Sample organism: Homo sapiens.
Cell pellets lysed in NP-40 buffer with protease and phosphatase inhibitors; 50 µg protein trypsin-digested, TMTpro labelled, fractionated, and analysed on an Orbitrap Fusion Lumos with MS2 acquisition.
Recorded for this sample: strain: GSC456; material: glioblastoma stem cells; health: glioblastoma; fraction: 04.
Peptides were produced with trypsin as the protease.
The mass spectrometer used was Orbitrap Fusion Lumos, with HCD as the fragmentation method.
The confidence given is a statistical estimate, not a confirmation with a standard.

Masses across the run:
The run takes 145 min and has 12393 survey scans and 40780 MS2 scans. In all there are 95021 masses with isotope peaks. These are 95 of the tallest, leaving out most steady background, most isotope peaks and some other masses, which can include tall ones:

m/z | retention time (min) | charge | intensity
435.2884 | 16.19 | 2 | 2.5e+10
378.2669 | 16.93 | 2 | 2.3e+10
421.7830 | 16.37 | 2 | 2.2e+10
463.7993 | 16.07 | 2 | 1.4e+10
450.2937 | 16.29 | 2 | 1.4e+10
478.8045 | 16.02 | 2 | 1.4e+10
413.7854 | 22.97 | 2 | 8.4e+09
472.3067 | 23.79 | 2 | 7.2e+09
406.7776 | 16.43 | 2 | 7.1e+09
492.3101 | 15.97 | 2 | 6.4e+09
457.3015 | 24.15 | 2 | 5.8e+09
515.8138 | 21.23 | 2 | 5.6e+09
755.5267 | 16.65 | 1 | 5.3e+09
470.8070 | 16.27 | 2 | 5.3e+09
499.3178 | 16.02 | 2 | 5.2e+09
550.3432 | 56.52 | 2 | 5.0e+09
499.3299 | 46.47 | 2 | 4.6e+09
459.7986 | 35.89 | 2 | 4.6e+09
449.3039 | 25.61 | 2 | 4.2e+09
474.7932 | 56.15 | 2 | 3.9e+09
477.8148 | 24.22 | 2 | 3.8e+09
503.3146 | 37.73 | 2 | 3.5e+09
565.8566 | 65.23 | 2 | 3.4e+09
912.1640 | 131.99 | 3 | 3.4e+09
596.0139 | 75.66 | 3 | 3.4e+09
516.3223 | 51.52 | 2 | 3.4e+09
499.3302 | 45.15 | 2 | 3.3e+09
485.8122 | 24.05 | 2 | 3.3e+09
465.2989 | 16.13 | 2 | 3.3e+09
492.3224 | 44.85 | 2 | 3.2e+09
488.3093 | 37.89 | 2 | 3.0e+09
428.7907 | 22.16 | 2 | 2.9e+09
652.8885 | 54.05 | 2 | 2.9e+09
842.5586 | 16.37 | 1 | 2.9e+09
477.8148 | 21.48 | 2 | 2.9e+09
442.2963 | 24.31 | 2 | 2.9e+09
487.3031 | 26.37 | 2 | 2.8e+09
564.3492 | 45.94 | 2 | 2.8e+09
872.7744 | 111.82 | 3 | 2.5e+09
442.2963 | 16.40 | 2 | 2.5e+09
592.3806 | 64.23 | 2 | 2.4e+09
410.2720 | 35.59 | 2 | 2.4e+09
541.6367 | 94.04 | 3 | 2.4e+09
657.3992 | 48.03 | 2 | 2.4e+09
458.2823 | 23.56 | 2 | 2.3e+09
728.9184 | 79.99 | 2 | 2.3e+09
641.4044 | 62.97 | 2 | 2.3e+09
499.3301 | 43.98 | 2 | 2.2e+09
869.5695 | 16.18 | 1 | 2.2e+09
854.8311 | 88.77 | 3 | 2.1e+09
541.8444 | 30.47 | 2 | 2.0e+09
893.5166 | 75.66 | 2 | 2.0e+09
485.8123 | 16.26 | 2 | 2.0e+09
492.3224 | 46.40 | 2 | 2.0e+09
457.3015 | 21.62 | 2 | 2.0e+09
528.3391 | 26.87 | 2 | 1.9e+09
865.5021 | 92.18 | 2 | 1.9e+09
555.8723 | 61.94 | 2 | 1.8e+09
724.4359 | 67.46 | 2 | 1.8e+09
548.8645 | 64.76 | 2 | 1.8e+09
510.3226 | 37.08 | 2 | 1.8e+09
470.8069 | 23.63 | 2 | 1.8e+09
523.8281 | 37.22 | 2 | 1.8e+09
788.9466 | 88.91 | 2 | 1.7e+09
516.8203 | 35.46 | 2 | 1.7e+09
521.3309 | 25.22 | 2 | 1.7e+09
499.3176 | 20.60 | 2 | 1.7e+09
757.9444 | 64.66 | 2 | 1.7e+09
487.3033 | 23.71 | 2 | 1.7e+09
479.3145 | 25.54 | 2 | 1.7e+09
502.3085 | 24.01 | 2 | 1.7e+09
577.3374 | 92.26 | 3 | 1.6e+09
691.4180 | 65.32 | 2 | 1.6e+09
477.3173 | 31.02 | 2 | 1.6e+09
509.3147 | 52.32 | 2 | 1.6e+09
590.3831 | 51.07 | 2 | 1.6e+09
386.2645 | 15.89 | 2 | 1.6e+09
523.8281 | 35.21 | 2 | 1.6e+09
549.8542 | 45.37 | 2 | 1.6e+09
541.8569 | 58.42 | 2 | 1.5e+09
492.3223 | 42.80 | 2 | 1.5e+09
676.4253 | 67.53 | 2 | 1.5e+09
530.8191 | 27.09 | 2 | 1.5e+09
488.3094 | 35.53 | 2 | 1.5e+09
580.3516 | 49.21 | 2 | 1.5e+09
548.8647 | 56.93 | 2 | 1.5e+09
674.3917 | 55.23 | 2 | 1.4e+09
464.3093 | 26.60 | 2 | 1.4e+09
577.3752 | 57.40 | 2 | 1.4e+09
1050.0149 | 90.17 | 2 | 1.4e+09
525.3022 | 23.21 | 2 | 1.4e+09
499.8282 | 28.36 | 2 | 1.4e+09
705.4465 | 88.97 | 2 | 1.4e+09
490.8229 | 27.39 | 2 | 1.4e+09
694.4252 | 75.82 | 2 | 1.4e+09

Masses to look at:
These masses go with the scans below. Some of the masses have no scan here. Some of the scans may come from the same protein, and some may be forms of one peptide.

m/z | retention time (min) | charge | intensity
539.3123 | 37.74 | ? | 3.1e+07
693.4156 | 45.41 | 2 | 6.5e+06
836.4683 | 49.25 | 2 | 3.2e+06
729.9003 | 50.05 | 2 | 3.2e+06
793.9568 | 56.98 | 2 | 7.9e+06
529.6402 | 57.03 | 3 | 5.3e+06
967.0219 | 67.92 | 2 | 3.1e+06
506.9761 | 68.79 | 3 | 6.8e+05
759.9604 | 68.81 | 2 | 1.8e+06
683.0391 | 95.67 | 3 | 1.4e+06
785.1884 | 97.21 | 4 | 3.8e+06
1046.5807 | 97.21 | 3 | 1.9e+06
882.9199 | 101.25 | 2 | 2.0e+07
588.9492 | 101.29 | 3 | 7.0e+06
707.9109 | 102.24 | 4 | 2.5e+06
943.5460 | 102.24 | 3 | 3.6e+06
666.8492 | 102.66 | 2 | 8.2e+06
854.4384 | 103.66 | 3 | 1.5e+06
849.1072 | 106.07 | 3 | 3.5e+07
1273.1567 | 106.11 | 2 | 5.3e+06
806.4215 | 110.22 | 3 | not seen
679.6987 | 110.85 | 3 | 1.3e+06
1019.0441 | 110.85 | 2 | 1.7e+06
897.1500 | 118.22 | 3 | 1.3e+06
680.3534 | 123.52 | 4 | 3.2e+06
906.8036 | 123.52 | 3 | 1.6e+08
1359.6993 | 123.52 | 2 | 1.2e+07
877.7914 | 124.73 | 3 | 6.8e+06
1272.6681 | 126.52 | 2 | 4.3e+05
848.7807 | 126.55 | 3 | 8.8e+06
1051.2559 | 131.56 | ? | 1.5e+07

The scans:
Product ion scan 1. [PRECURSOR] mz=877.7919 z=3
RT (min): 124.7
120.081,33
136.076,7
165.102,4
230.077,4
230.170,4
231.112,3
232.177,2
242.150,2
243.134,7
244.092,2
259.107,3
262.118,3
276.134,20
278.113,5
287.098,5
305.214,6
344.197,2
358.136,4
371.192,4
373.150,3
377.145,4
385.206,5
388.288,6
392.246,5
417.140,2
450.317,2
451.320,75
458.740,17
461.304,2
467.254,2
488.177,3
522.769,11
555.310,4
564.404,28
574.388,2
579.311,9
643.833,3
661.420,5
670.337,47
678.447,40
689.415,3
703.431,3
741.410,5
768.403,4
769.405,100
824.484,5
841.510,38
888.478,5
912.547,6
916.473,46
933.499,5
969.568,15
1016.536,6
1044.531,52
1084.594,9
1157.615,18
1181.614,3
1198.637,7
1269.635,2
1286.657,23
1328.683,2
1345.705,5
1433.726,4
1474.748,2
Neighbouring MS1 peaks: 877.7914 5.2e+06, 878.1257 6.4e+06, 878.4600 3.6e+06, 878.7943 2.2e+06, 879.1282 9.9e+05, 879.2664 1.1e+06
Assignments: 451.320 y1+, 564.404 y2+, 678.447 y3+, 841.510 y4+, 912.547 y5+, 969.568 y6+, 1084.594 y7+, 1198.637 y8+, 1345.705 y9+, 1474.748 y10+, 392.246 b1+, 555.310 b2+, 670.337 b3+, 769.405 b4+, 916.473 b5+, 1044.531 b6+, 1157.615 b7+, 1286.657 b8+, 1433.726 b9+, 661.420 y3-NH3+, 824.484 y4-NH3+, 1181.614 y8-NH3+, 1328.683 y9-NH3+, 1269.635 b8-NH3+, 741.410 a4+, 888.478 a5+, 1016.536 a6+, 230.077 internal ND, 242.150 internal QL, 243.134 internal LE, 244.092 internal DGA, 262.118 internal FN, 276.134 internal FQ, 278.113 internal YN, 287.098 internal NDG, 358.136 internal NDGA, 371.192 internal QLE, 377.145 internal FND, 120.081 Imm-F, 136.076 Imm-Y, 305.214 intact tag
Call: [TMTpro]-SYDVFQLEFNDGAYNIK[TMTpro]
Estimated probability: 99%
Source protein: Fascin (FSCN1, Q16658)

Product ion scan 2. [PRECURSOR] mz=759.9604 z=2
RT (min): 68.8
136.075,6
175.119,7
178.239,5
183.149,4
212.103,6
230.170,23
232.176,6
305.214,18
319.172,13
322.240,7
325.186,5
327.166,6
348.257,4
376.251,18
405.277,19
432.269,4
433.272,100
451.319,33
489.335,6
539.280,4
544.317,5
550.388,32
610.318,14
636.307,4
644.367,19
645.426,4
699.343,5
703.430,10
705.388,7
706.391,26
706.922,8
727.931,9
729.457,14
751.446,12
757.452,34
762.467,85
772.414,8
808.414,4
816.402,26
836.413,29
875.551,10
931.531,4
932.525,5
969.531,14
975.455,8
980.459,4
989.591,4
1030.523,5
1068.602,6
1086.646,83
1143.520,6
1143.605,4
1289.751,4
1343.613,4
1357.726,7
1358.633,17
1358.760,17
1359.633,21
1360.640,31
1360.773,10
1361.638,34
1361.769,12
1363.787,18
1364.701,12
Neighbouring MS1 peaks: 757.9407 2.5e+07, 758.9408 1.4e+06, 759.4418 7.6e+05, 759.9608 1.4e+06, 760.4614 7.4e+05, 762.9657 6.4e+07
Assignments: 451.319 y1+, 550.388 y2+, 762.467 y4+, 875.551 y5+, 989.591 y6+, 1086.646 y7+, 433.272 b1+, 644.367 b3+, 757.452 b4+, 969.531 b6+, 1068.602 b7+, 405.277 a1+, 729.457 a4+, 751.446 precursor-NH3++, 212.103 internal PN, 325.186 internal PNL, 305.214 intact tag
Call: [TMTpro]-QPNLPDVK[TMTpro]
Estimated probability: 99%
Source protein: ATPase family gene 2 protein homolog A (AFG2A, Q8NB90)

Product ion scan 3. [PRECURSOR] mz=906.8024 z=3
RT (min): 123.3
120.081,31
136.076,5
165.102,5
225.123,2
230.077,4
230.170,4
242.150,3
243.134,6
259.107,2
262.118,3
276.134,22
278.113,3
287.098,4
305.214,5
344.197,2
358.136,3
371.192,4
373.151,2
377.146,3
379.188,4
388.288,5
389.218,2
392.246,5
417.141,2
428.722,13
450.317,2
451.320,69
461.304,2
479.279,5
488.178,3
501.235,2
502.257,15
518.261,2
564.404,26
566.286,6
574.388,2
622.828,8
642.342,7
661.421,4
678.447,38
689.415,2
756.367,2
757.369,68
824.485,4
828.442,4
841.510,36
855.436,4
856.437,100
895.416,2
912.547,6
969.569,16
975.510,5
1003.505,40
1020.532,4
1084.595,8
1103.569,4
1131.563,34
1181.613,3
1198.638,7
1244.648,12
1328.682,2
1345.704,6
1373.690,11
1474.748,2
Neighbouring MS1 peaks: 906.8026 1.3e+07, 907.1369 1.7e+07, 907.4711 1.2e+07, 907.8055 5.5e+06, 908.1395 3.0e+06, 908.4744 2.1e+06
Against scan 1, the neutral mass is about 87.03 Da heavier. Shared peaks include that scan's y3+, y4+, y5+, y6+, y7+, y8+, y9+ and y10+. Moved by the same mass: that scan's b2+ to 642.342 (b3+ here), b3+ to 757.369 (b4+ here), b4+ to 856.437 (b5+ here), b5+ to 1003.505 (b6+ here), b6+ to 1131.563 (b7+ here).
Assignments: 451.320 y1+, 564.404 y2+, 678.447 y3+, 841.510 y4+, 912.547 y5+, 969.569 y6+, 1084.595 y7+, 1198.638 y8+, 1345.704 y9+, 1474.748 y10+, 392.246 b1+, 479.279 b2+, 642.342 b3+, 757.369 b4+, 856.437 b5+, 1003.505 b6+, 1131.563 b7+, 1244.648 b8+, 1373.690 b9+, 661.421 y3-NH3+, 824.485 y4-NH3+, 1181.613 y8-NH3+, 1328.682 y9-NH3+, 828.442 a5+, 975.510 a6+, 1103.569 a7+, 225.123 internal LE-H2O, 230.077 internal ND, 242.150 internal QL, 243.134 internal LE, 262.118 internal FN, 276.134 internal FQ, 278.113 internal YN, 287.098 internal NDG, 358.136 internal NDGA, 371.192 internal QLE, 377.146 internal FND, 389.218 internal FQL, 518.261 internal FQLE, 120.081 Imm-F, 136.076 Imm-Y, 305.214 intact tag
Call: [TMTpro]-SSYDVFQLEFNDGAYNIK[TMTpro]
Estimated probability: 99%
Source protein: Fascin (FSCN1, Q16658)

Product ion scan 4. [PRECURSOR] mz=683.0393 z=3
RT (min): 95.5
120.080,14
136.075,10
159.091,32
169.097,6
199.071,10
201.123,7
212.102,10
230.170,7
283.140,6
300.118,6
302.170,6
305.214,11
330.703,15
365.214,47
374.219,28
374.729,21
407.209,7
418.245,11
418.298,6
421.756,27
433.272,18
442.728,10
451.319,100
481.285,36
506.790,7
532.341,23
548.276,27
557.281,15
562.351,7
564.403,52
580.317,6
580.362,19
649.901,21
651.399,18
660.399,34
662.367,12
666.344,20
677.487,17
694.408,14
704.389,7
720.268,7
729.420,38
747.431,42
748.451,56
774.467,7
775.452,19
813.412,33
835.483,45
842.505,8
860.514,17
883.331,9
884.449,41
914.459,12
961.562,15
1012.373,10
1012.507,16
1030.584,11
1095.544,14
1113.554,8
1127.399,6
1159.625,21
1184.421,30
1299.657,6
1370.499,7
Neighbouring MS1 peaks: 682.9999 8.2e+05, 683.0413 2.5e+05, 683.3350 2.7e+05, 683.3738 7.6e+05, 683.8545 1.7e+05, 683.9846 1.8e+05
Assignments: none made
Call: unidentified

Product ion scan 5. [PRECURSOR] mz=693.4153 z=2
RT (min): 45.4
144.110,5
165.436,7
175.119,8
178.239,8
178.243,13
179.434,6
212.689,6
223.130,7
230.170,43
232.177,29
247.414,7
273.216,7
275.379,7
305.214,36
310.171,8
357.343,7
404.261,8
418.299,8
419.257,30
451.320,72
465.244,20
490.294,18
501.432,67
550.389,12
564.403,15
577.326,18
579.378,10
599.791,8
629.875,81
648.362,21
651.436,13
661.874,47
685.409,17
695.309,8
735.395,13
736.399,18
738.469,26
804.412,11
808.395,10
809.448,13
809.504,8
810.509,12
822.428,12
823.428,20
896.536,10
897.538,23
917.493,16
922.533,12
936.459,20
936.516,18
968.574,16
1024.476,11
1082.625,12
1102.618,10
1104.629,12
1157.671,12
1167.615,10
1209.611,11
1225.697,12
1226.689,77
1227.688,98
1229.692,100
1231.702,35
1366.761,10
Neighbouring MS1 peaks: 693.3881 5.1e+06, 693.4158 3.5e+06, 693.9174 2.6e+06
Assignments: 451.320 y1+, 564.403 y2+, 651.436 y3+, 738.469 y4+, 809.504 y5+, 896.536 y6+, 419.257 b1+, 490.294 b2+, 577.326 b3+, 648.362 b4+, 735.395 b5+, 822.428 b6+, 804.412 b6-H2O+, 917.493 b7-H2O+, 305.214 intact tag
Call: [TMTpro]-NASASSLK[TMTpro]
Estimated probability: 99%
Source protein: Fascin (FSCN1, Q16658)

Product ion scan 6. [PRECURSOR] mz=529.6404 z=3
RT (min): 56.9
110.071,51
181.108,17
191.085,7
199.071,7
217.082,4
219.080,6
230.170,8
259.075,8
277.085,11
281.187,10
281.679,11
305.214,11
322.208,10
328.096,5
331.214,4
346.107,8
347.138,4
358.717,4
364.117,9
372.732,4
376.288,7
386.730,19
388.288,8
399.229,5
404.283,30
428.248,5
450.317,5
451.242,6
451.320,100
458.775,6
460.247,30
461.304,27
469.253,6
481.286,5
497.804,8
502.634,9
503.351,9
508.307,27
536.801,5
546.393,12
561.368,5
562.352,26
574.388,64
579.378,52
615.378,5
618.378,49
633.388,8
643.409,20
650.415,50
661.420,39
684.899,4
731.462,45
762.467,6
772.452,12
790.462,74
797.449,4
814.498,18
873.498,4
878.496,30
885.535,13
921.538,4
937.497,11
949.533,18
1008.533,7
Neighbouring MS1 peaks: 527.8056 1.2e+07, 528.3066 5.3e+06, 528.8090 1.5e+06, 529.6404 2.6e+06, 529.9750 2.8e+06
Assignments: 451.320 y1+, 579.378 y2+, 650.415 y3+, 797.449 y4+, 399.229 y4++, 404.283 b1+, 461.304 b2+, 574.388 b3+, 661.420 b4+, 790.462 b5+, 937.497 b6+, 1008.533 b7+, 561.368 y2-H2O+, 562.352 y2-NH3+, 281.679 y2-NH3++, 633.388 y3-NH3+, 949.533 y6-CH4SO+, 643.409 b4-H2O+, 772.452 b5-H2O+, 873.498 b6-CH4SO+, 376.288 a1+, 546.393 a3+, 762.467 a5+, 508.307 precursor-CH4SO+++, 191.085 internal M[Oxidation]A-CO, 199.071 internal SE-H2O, 217.082 internal SE, 219.080 internal M[Oxidation]A, 259.075 internal EM[Oxidation]-H2O, 277.085 internal EM[Oxidation], 346.107 internal SEM[Oxidation]-H2O, 347.138 internal M[Oxidation]AQ, 364.117 internal SEM[Oxidation], 305.214 intact tag
Call: [TMTpro]-VGLSEM[Oxidation]AQK[TMTpro]
Estimated probability: 99%
Source protein: ATPase family gene 2 protein homolog A (AFG2A, Q8NB90)

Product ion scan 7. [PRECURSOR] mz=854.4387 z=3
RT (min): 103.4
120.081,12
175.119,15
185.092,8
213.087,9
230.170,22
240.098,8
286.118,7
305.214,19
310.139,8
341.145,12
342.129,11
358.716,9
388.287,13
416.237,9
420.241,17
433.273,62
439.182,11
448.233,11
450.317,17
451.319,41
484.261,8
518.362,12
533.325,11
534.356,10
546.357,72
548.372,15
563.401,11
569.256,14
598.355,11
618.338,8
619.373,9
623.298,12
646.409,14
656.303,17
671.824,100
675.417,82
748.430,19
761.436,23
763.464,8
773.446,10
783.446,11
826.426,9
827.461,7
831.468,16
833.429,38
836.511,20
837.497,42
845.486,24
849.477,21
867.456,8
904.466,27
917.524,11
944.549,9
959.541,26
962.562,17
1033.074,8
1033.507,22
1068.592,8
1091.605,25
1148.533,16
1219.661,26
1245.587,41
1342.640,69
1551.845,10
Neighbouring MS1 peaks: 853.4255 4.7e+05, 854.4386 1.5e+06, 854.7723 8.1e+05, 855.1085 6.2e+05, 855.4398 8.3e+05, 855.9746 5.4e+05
Assignments: 175.119 y1+, 448.233 y3+, 618.338 y5+, 833.429 y8+, 904.466 y9+, 1033.507 y10+, 1148.533 y11+, 1245.587 y12+, 623.298 y12++, 1342.640 y13+, 671.824 y13++, 433.273 b1+, 546.357 b2+, 748.430 b3+, 849.477 b4+, 962.562 b5+, 1091.605 b6+, 1219.661 b7+, 831.468 b4-H2O+, 944.549 b5-H2O+, 518.362 a2+, 185.092 internal PD-CO, 213.087 internal PD, 310.139 internal PPD, 342.129 internal PDE, 439.182 internal PPDE, 305.214 intact tag
Call: [TMTpro]-QIW[Oxidation]TLEQPPDEAGSAAVC[Carbamidomethyl]LR
Estimated probability: 90%
Source protein: Fascin (FSCN1, Q16658)

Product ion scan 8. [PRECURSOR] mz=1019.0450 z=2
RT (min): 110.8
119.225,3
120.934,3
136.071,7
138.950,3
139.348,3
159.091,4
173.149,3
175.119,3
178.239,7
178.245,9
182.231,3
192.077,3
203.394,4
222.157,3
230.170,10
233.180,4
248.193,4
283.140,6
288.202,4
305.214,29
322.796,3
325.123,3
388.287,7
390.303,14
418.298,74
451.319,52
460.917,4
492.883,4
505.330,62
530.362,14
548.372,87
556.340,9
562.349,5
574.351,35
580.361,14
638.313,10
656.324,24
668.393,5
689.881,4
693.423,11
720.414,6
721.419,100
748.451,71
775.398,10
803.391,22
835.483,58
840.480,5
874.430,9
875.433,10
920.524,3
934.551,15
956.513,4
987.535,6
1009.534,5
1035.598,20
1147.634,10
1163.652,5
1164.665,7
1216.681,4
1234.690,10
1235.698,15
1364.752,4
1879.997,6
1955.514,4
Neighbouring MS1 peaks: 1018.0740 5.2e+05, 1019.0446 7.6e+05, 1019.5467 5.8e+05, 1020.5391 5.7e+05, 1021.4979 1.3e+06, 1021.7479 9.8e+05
Assignments: 451.319 y1+, 580.361 y2+, 748.451 y4+, 835.483 y5+, 934.551 y6+, 1035.598 y7+, 1163.652 y8+, 1234.690 y9+, 418.298 b1+, 505.330 b2+, 656.324 b3+, 803.391 b4+, 874.430 b5+, 562.349 y2-H2O+, 1216.681 y9-H2O+, 638.313 b3-H2O+, 390.303 a1+, 775.398 a4+, 305.214 intact tag, 875.433 b5+ M+1, 1164.665 y8+ M+1, 1235.698 y9+ M+1
Call: [TMTpro]-LSC[Trioxidation]FAQTVSPAEK[TMTpro]
Estimated probability: 90%
Source protein: Fascin (FSCN1, Q16658)

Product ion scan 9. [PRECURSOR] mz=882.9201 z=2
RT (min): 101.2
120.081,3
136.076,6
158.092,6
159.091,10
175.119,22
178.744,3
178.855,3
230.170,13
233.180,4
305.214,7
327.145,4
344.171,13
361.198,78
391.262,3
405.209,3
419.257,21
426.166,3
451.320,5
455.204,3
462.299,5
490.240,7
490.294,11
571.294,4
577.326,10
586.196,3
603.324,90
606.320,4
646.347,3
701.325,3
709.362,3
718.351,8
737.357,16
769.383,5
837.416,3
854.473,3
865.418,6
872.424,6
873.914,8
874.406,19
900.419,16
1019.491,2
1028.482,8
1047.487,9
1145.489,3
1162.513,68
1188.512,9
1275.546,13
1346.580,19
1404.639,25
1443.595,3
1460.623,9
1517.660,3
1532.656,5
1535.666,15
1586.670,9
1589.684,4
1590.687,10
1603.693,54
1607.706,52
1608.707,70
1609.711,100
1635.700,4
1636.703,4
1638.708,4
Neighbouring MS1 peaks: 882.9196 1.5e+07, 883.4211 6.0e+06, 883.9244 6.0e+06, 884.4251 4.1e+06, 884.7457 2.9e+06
Assignments: 175.119 y1+, 361.198 y2+, 490.240 y3+, 603.324 y4+, 718.351 y5+, 865.418 y6+, 1028.482 y7+, 1188.512 y8+, 1275.546 y9+, 1346.580 y10+, 419.257 b1+, 490.294 b2+, 577.326 b3+, 737.357 b4+, 900.419 b5+, 1047.487 b6+, 1162.513 b7+, 1404.639 b9+, 158.092 y1-NH3+, 344.171 y2-NH3+, 701.325 y5-NH3+, 1145.489 b7-NH3+, 391.262 a1+, 462.299 a2+, 709.362 a4+, 872.424 a5+, 1019.491 a6+, 873.914 precursor-H2O++, 874.406 precursor-NH3++, 426.166 internal YFD, 586.196 internal C[Carbamidomethyl]YFD, 120.081 Imm-F, 136.076 Imm-Y, 159.091 Imm-W, 305.214 intact tag
Call: [TMTpro]-NASC[Carbamidomethyl]YFDIEWR
Estimated probability: 99%
Source protein: Fascin (FSCN1, Q16658)

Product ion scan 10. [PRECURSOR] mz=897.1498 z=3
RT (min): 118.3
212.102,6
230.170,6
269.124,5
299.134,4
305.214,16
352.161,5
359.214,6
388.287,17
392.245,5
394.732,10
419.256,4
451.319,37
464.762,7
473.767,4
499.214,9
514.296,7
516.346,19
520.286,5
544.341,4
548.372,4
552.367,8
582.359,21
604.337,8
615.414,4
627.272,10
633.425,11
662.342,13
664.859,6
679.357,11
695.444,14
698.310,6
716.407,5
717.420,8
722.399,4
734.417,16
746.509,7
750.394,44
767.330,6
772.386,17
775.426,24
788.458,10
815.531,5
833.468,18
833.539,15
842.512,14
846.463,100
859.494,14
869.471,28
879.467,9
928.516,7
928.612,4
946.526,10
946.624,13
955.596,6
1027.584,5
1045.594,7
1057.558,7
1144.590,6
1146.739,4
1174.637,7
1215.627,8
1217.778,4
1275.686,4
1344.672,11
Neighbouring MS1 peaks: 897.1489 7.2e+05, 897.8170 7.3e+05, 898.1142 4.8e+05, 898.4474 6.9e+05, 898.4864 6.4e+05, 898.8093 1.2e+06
Assignments: 451.319 y1+, 582.359 y2+, 695.444 y3+, 842.512 y4+, 955.596 y5+, 419.256 b1+, 604.337 b3+, 717.420 b4+, 788.458 b5+, 859.494 b6+, 946.526 b7+, 1045.594 b8+, 1174.637 b9+, 1275.686 b10+, 928.516 b7-H2O+, 1027.584 b8-H2O+, 305.214 intact tag
Call: [TMTpro]-NGQLAASVETAGDSELFLMK[TMTpro]
Estimated probability: 99%
Source protein: Fascin (FSCN1, Q16658)

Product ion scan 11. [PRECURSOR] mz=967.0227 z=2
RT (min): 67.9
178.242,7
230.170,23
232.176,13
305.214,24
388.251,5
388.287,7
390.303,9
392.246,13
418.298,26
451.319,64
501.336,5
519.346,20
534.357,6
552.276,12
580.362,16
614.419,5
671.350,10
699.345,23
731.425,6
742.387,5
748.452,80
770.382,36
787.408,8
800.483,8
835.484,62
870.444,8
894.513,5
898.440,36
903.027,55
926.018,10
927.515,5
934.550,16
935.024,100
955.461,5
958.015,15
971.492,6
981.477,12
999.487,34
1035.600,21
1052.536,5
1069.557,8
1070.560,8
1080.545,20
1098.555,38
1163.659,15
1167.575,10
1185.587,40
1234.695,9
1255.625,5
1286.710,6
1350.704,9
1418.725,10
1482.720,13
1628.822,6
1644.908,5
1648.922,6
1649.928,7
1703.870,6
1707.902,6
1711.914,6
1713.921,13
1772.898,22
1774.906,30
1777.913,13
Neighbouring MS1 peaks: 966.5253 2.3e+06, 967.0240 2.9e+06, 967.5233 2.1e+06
Against scan 8, the neutral mass is about 104.04 Da lighter. Recurring here: that scan's y1+, y2+, y4+, y5+, y6+, y7+, y8+ and y9+. Moved by the same mass: that scan's b3+ to 552.276 (b2+ here), b4+ to 699.345 (b3+ here), b5+ to 770.382 (b4+ here).
Assignments: 451.319 y1+, 580.362 y2+, 748.452 y4+, 835.484 y5+, 934.550 y6+, 1035.600 y7+, 1163.659 y8+, 1234.695 y9+, 392.246 b1+, 552.276 b2+, 699.345 b3+, 770.382 b4+, 898.440 b5+, 999.487 b6+, 1098.555 b7+, 1185.587 b8+, 1482.720 b11+, 731.425 y4-NH3+, 981.477 b6-H2O+, 1080.545 b7-H2O+, 1167.575 b8-H2O+, 671.350 a3+, 742.387 a4+, 870.444 a5+, 971.492 a6+, 1070.560 a7+, 958.015 precursor-H2O++, 305.214 intact tag
Call: [TMTpro]-SC[Carbamidomethyl]FAQTVSPAEK[TMTpro]
Estimated probability: 99%
Source protein: Fascin (FSCN1, Q16658)

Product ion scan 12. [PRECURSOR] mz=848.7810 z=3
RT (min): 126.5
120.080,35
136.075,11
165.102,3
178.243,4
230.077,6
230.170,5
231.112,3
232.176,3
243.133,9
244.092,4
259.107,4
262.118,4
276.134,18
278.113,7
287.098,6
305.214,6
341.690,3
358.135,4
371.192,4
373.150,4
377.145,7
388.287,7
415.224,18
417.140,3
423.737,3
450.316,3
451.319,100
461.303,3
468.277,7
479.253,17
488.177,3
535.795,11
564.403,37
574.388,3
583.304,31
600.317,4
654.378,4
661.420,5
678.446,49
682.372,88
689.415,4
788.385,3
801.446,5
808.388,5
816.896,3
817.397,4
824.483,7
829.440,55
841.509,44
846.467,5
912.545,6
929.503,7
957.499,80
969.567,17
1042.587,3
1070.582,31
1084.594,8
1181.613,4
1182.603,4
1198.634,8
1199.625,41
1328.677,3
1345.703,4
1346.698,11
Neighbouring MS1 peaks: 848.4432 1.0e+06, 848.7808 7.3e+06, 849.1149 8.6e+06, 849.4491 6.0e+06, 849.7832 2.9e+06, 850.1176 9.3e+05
Against scan 1, this peptide measures about 87.03 Da lighter. The peaks in common include scan 1's y2+, y3+, y4+, y5+, y6+, y7+, y8+ and y9+. Shifted by that mass: scan 1's b2+ to 468.277 (b1+ here), b3+ to 583.304 (b2+ here), b4+ to 682.372 (b3+ here), b5+ to 829.440 (b4+ here), b6+ to 957.499 (b5+ here).
Assignments: 451.319 y1+, 564.403 y2+, 678.446 y3+, 841.509 y4+, 912.545 y5+, 969.567 y6+, 1084.594 y7+, 1198.634 y8+, 1345.703 y9+, 468.277 b1+, 583.304 b2+, 682.372 b3+, 829.440 b4+, 957.499 b5+, 1070.582 b6+, 1199.625 b7+, 1346.698 b8+, 661.420 y3-NH3+, 824.483 y4-NH3+, 1181.613 b7-H2O+, 1182.603 b7-NH3+, 1328.677 b8-H2O+, 654.378 a3+, 801.446 a4+, 929.503 a5+, 1042.587 a6+, 230.077 internal ND, 243.133 internal LE, 244.092 internal DGA, 262.118 internal FN, 276.134 internal FQ, 278.113 internal YN, 287.098 internal NDG, 358.135 internal NDGA, 371.192 internal QLE, 377.145 internal FND, 120.080 Imm-F, 136.075 Imm-Y, 305.214 intact tag
Call: [TMTpro]-YDVFQLEFNDGAYNIK[TMTpro]
Estimated probability: 99%
Source protein: Fascin (FSCN1, Q16658)

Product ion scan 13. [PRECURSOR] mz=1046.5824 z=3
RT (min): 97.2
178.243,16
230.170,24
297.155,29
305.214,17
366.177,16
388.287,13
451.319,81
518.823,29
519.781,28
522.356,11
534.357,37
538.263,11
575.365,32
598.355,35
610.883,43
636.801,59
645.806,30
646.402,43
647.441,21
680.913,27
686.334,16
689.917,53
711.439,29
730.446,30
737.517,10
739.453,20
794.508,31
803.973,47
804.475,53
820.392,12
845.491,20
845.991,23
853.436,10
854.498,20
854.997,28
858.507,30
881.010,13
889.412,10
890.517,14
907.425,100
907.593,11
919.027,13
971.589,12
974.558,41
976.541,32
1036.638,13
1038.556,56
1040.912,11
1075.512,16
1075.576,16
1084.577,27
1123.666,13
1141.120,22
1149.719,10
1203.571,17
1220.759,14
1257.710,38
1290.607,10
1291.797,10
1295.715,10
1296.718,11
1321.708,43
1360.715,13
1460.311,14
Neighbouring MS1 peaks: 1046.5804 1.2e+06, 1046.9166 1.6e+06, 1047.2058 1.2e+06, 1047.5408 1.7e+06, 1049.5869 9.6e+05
Assignments: 451.319 y1+, 598.355 y2+, 711.439 y3+, 858.507 y4+, 971.589 y5+, 737.517 b1+, 1036.638 b4+, 518.823 b4++, 1149.719 b5+, 575.365 b5++, 1220.759 b6+, 610.883 b6++, 1291.797 b7+, 646.402 b7++, 689.917 b8++, 739.453 b9++, 803.973 b10++, 854.498 b11++, 534.357 y2-CH4SO+, 647.441 y3-CH4SO+, 794.508 y4-CH4SO+, 907.593 y5-CH4SO+, 1123.666 y7-CH4SO+, 1295.715 y9-CH4SO+, 680.913 b8-H2O++, 730.446 b9-H2O++, 845.491 b11-H2O++, 845.991 b11-NH3++, 881.010 b12-H2O++, 1040.912 precursor-NH3+++, 305.214 intact tag, 804.475 b10++ M+1, 854.997 b11++ M+1, 1296.718 y9-CH4SO+ M+1
Call: [TMTpro]-K[TMTpro]NGQLAASVETAGDSELFLM[Oxidation]K[TMTpro]
Estimated probability: 99%
Source protein: Fascin (FSCN1, Q16658)

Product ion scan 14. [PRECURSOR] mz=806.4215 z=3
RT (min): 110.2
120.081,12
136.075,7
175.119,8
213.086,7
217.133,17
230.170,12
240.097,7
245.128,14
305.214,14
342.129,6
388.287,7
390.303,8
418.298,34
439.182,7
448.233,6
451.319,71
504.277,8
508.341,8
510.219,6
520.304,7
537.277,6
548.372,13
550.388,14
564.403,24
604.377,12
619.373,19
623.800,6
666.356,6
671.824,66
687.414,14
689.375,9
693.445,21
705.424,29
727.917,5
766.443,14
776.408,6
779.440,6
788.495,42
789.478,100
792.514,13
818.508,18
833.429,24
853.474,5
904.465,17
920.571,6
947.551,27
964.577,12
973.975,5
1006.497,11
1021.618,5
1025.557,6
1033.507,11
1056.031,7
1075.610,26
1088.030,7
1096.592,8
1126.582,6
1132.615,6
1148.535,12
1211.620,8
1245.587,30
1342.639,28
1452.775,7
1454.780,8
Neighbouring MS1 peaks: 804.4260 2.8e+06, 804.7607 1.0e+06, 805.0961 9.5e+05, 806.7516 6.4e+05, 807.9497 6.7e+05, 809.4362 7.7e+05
Against scan 7, this peptide measures about 144.05 Da lighter. Shared peaks include scan 7's y3+, y8+, y9+, y10+, y11+, y12+, y13+ and y13++. Shifted by that mass: scan 7's b3+ to 604.377 (b2+ here), b4+ to 705.424 (b3+ here), b5+ to 818.508 (b4+ here), b6+ to 947.551 (b5+ here), b7+ to 1075.610 (b6+ here).
Assignments: 175.119 y1+, 448.233 y3+, 689.375 y6+, 776.408 y7+, 833.429 y8+, 904.465 y9+, 1033.507 y10+, 1148.535 y11+, 1245.587 y12+, 1342.639 y13+, 671.824 y13++, 418.298 b1+, 604.377 b2+, 705.424 b3+, 818.508 b4+, 947.551 b5+, 1075.610 b6+, 687.414 b3-H2O+, 390.303 a1+, 342.129 internal PDE, 439.182 internal PPDE, 510.219 internal PPDEA, 305.214 intact tag
Call: [TMTpro]-IWTLEQPPDEAGSAAVC[Carbamidomethyl]LR
Estimated probability: 99%
Source protein: Fascin (FSCN1, Q16658)

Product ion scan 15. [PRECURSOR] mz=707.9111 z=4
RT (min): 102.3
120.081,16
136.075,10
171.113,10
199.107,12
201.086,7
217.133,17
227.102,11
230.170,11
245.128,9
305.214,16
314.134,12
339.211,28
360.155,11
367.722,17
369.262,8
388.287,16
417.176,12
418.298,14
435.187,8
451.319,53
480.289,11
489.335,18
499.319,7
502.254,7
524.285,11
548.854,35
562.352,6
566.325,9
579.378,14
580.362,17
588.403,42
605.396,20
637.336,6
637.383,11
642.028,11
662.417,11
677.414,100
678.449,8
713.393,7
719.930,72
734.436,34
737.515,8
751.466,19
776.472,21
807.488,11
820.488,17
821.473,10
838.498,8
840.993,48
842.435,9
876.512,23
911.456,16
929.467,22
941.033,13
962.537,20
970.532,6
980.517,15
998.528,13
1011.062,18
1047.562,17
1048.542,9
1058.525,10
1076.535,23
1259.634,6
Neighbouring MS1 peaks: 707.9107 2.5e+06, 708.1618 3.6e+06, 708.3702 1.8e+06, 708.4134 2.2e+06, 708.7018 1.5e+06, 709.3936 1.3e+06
Assignments: 451.319 y1+, 580.362 y2+, 677.414 y3+, 339.211 y3++, 737.515 b1+, 369.262 b1++, 499.319 b3++, 548.854 b4++, 605.396 b5++, 662.417 b6++, 719.930 b7++, 776.472 b8++, 840.993 b9++, 876.512 b10++, 941.033 b11++, 562.352 y2-H2O+, 1011.062 b13-H2O++, 199.107 internal PE-CO, 201.086 internal EA, 227.102 internal PE, 136.075 Imm-Y, 305.214 intact tag
Call: [TMTpro]-K[TMTpro]PYVLNDLEAEASLPEK[TMTpro]
Estimated probability: 99%
Source protein: Nucleolar protein 16 (NOP16, Q9Y3C1)

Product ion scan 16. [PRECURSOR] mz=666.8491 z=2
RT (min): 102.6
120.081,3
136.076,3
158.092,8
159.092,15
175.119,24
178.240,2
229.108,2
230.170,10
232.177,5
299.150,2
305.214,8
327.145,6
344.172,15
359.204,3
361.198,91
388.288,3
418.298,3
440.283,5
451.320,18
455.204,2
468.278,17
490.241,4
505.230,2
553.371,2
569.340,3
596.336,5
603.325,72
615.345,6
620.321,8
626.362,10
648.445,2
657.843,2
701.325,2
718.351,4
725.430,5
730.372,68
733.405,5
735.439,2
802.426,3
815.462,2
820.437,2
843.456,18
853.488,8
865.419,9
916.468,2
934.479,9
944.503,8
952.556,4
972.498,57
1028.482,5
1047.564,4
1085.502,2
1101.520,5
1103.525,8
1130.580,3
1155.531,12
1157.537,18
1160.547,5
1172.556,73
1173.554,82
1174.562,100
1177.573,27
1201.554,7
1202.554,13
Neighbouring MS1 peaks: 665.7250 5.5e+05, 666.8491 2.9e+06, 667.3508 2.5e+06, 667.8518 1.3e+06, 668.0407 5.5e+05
Compared with scan 9, this peptide measures about 432.14 Da lighter. Recurring here: scan 9's y1+, y2+, y3+, y4+, y5+ and y6+. Shifted by that mass: scan 9's b5+ to 468.278 (b1+ here), b6+ to 615.345 (b2+ here), b7+ to 730.372 (b3+ here), b9+ to 972.498 (b5+ here).
Assignments: 175.119 y1+, 361.198 y2+, 490.241 y3+, 603.325 y4+, 718.351 y5+, 865.419 y6+, 468.278 b1+, 615.345 b2+, 730.372 b3+, 843.456 b4+, 972.498 b5+, 158.092 y1-NH3+, 344.172 y2-NH3+, 701.325 y5-NH3+, 440.283 a1+, 815.462 a4+, 944.503 a5+, 657.843 precursor-H2O++, 505.230 internal FDIE, 120.081 Imm-F, 136.076 Imm-Y, 159.092 Imm-W, 305.214 intact tag
Call: [TMTpro]-YFDIEWR
Estimated probability: 99%
Source protein: Fascin (FSCN1, Q16658)

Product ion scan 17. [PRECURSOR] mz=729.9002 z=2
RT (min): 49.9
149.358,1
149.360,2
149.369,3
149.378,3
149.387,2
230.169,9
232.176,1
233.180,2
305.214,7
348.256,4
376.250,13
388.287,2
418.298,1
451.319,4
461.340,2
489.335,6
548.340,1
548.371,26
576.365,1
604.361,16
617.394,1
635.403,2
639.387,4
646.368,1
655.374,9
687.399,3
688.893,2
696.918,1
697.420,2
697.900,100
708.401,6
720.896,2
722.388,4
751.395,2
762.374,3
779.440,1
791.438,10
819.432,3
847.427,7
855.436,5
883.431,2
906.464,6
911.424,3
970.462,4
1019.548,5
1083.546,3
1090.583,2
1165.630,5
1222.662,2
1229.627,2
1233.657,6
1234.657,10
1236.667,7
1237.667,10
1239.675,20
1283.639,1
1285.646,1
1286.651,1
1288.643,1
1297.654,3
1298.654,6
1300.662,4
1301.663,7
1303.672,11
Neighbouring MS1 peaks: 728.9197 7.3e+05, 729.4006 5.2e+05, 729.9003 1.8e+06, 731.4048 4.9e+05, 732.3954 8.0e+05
Assignments: 451.319 y1+, 548.371 y2+, 708.401 y3+, 855.436 y4+, 970.462 y5+, 1083.546 y6+, 376.250 b1+, 489.335 b2+, 604.361 b3+, 751.395 b4+, 911.424 b5+, 791.438 y4-CH4SO+, 906.464 y5-CH4SO+, 1019.548 y6-CH4SO+, 687.399 b4-CH4SO+, 847.427 b5-CH4SO+, 348.256 a1+, 461.340 a2+, 576.365 a3+, 883.431 a5+, 697.900 precursor-CH4SO++, 720.896 precursor-H2O++, 305.214 intact tag
Call: [TMTpro]-AIDM[Oxidation]C[Carbamidomethyl]PK[TMTpro]
Estimated probability: 99%
Source protein: DnaJ homolog subfamily C member 7 (DNAJC7, Q99615)

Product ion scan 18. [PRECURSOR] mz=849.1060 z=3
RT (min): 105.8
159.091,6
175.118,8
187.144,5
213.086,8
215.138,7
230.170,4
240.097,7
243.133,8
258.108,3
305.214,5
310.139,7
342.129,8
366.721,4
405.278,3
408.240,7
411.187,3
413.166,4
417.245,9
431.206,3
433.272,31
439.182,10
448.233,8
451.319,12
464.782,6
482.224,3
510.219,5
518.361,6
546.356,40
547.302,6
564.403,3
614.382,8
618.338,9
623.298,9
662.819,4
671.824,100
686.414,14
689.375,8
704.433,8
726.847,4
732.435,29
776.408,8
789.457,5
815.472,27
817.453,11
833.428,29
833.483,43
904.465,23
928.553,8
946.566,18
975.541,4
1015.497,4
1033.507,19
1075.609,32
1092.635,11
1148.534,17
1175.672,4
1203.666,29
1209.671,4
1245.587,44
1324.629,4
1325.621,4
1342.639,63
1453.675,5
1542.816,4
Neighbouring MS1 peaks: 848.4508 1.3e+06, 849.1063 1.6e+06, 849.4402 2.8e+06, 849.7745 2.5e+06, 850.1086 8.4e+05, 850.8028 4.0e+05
Relative to scan 7, this peptide measures about 16.00 Da lighter. The peaks in common include that scan's y8+, y9+, y10+, y11+, y12+, y12++, y13+ and y13++. Shifted by that mass: scan 7's b3+ to 732.435, b4+ to 833.483, b5+ to 946.566, b6+ to 1075.609, b7+ to 1203.666.
Assignments: 175.118 y1+, 448.233 y3+, 547.302 y4+, 618.338 y5+, 689.375 y6+, 776.408 y7+, 833.428 y8+, 904.465 y9+, 1033.507 y10+, 1148.534 y11+, 1245.587 y12+, 623.298 y12++, 1342.639 y13+, 671.824 y13++, 433.272 b1+, 546.356 b2+, 732.435 b3+, 833.483 b4+, 946.566 b5+, 1075.609 b6+, 1203.666 b7+, 431.206 y3-NH3+, 1015.497 y10-H2O+, 1324.629 y13-H2O+, 1325.621 y13-NH3+, 662.819 y13-H2O++, 1453.675 y14-NH3+, 726.847 y14-H2O++, 815.472 b4-H2O+, 928.553 b5-H2O+, 405.278 a1+, 518.361 a2+, 1175.672 a7+, 187.144 internal TL-CO, 213.086 internal PD, 215.138 internal TL, 240.097 internal EQ-H2O, 243.133 internal LE, 258.108 internal EQ, 310.139 internal PPD, 342.129 internal PDE, 413.166 internal PDEA, 439.182 internal PPDE, 510.219 internal PPDEA, 159.091 Imm-W, 305.214 intact tag
Call: [TMTpro]-QIWTLEQPPDEAGSAAVC[Carbamidomethyl]LR
Estimated probability: 99%
Source protein: Fascin (FSCN1, Q16658)

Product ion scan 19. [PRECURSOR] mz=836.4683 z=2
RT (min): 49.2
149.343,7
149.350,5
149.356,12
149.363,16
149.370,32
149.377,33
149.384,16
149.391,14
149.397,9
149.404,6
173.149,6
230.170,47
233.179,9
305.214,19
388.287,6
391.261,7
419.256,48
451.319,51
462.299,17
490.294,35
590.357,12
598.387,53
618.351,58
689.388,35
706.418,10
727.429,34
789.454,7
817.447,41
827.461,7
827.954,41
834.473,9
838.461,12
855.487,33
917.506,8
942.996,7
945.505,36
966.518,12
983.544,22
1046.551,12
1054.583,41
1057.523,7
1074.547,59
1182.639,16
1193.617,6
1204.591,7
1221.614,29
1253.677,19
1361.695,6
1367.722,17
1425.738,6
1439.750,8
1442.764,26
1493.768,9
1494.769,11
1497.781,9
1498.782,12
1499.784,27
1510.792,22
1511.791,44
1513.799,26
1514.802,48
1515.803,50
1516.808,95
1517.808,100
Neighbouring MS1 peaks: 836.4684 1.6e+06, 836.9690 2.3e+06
Assignments: 451.319 y1+, 598.387 y2+, 727.429 y3+, 855.487 y4+, 983.544 y5+, 1054.583 y6+, 1182.639 y7+, 1253.677 y8+, 419.256 b1+, 490.294 b2+, 618.351 b3+, 689.388 b4+, 817.447 b5+, 945.505 b6+, 1074.547 b7+, 1221.614 b8+, 838.461 y4-NH3+, 966.518 y5-NH3+, 1057.523 b7-NH3+, 1204.591 b8-NH3+, 391.261 a1+, 462.299 a2+, 590.357 a3+, 789.454 a5+, 917.506 a6+, 1046.551 a7+, 1193.617 a8+, 827.461 precursor-H2O++, 827.954 precursor-NH3++, 305.214 intact tag
Call: [TMTpro]-NAQAQQEFK[TMTpro]
Estimated probability: 99%
Source protein: DnaJ homolog subfamily C member 7 (DNAJC7, Q99615)

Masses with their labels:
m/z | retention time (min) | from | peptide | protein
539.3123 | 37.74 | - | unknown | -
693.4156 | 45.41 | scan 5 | [TMTpro]-NASASSLK[TMTpro] | FSCN1
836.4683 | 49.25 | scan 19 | [TMTpro]-NAQAQQEFK[TMTpro] | DNAJC7
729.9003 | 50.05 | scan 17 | [TMTpro]-AIDM[Oxidation]C[Carbamidomethyl]PK[TMTpro] | DNAJC7
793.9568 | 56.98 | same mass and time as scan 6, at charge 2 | [TMTpro]-VGLSEM[Oxidation]AQK[TMTpro] | AFG2A
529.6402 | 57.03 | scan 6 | [TMTpro]-VGLSEM[Oxidation]AQK[TMTpro] | AFG2A
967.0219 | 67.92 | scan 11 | [TMTpro]-SC[Carbamidomethyl]FAQTVSPAEK[TMTpro] | FSCN1
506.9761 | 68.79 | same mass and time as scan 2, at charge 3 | [TMTpro]-QPNLPDVK[TMTpro] | AFG2A
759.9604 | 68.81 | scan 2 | [TMTpro]-QPNLPDVK[TMTpro] | AFG2A
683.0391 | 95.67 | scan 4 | unknown | -
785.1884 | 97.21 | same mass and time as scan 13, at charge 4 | [TMTpro]-K[TMTpro]NGQLAASVETAGDSELFLM[Oxidation]K[TMTpro] | FSCN1
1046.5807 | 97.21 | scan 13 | [TMTpro]-K[TMTpro]NGQLAASVETAGDSELFLM[Oxidation]K[TMTpro] | FSCN1
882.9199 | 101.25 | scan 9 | [TMTpro]-NASC[Carbamidomethyl]YFDIEWR | FSCN1
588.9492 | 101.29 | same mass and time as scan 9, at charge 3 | [TMTpro]-NASC[Carbamidomethyl]YFDIEWR | FSCN1
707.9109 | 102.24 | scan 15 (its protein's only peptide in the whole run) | [TMTpro]-K[TMTpro]PYVLNDLEAEASLPEK[TMTpro] | NOP16 (rests on one peptide)
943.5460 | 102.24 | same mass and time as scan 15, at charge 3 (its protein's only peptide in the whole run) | [TMTpro]-K[TMTpro]PYVLNDLEAEASLPEK[TMTpro] | NOP16 (rests on one peptide)
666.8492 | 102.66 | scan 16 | [TMTpro]-YFDIEWR | FSCN1
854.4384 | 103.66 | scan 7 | [TMTpro]-QIW[Oxidation]TLEQPPDEAGSAAVC[Carbamidomethyl]LR | FSCN1
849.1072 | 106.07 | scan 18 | [TMTpro]-QIWTLEQPPDEAGSAAVC[Carbamidomethyl]LR | FSCN1
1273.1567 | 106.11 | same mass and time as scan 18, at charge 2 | [TMTpro]-QIWTLEQPPDEAGSAAVC[Carbamidomethyl]LR | FSCN1
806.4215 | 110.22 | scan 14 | [TMTpro]-IWTLEQPPDEAGSAAVC[Carbamidomethyl]LR | FSCN1
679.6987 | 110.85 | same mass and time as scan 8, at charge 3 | [TMTpro]-LSC[Trioxidation]FAQTVSPAEK[TMTpro] | FSCN1
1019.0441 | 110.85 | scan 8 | [TMTpro]-LSC[Trioxidation]FAQTVSPAEK[TMTpro] | FSCN1
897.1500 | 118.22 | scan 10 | [TMTpro]-NGQLAASVETAGDSELFLMK[TMTpro] | FSCN1
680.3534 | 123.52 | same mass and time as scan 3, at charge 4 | [TMTpro]-SSYDVFQLEFNDGAYNIK[TMTpro] | FSCN1
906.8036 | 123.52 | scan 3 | [TMTpro]-SSYDVFQLEFNDGAYNIK[TMTpro] | FSCN1
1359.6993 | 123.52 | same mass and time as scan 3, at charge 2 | [TMTpro]-SSYDVFQLEFNDGAYNIK[TMTpro] | FSCN1
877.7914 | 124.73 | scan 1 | [TMTpro]-SYDVFQLEFNDGAYNIK[TMTpro] | FSCN1
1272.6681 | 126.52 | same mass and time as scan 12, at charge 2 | [TMTpro]-YDVFQLEFNDGAYNIK[TMTpro] | FSCN1
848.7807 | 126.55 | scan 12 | [TMTpro]-YDVFQLEFNDGAYNIK[TMTpro] | FSCN1
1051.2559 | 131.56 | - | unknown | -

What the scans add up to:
- Scans 1, 3, 5, 7, 8, 9, 10, 11, 12, 13, 14, 16 and 18: 12 peptides of Fascin (FSCN1, Q16658). These scans cover residues 34-41, 44-63, 119-131, 331-341, 359-379 and 409-426 of its 493 residues.
- Scans 2 and 6: 2 peptides of ATPase family gene 2 protein homolog A (AFG2A, Q8NB90). These scans cover residues 111-119 and 583-590 of its 893 residues.
- Scans 17 and 19: 2 peptides of DnaJ homolog subfamily C member 7 (DNAJC7, Q99615). These scans cover residues 54-60 and 129-137 of its 494 residues.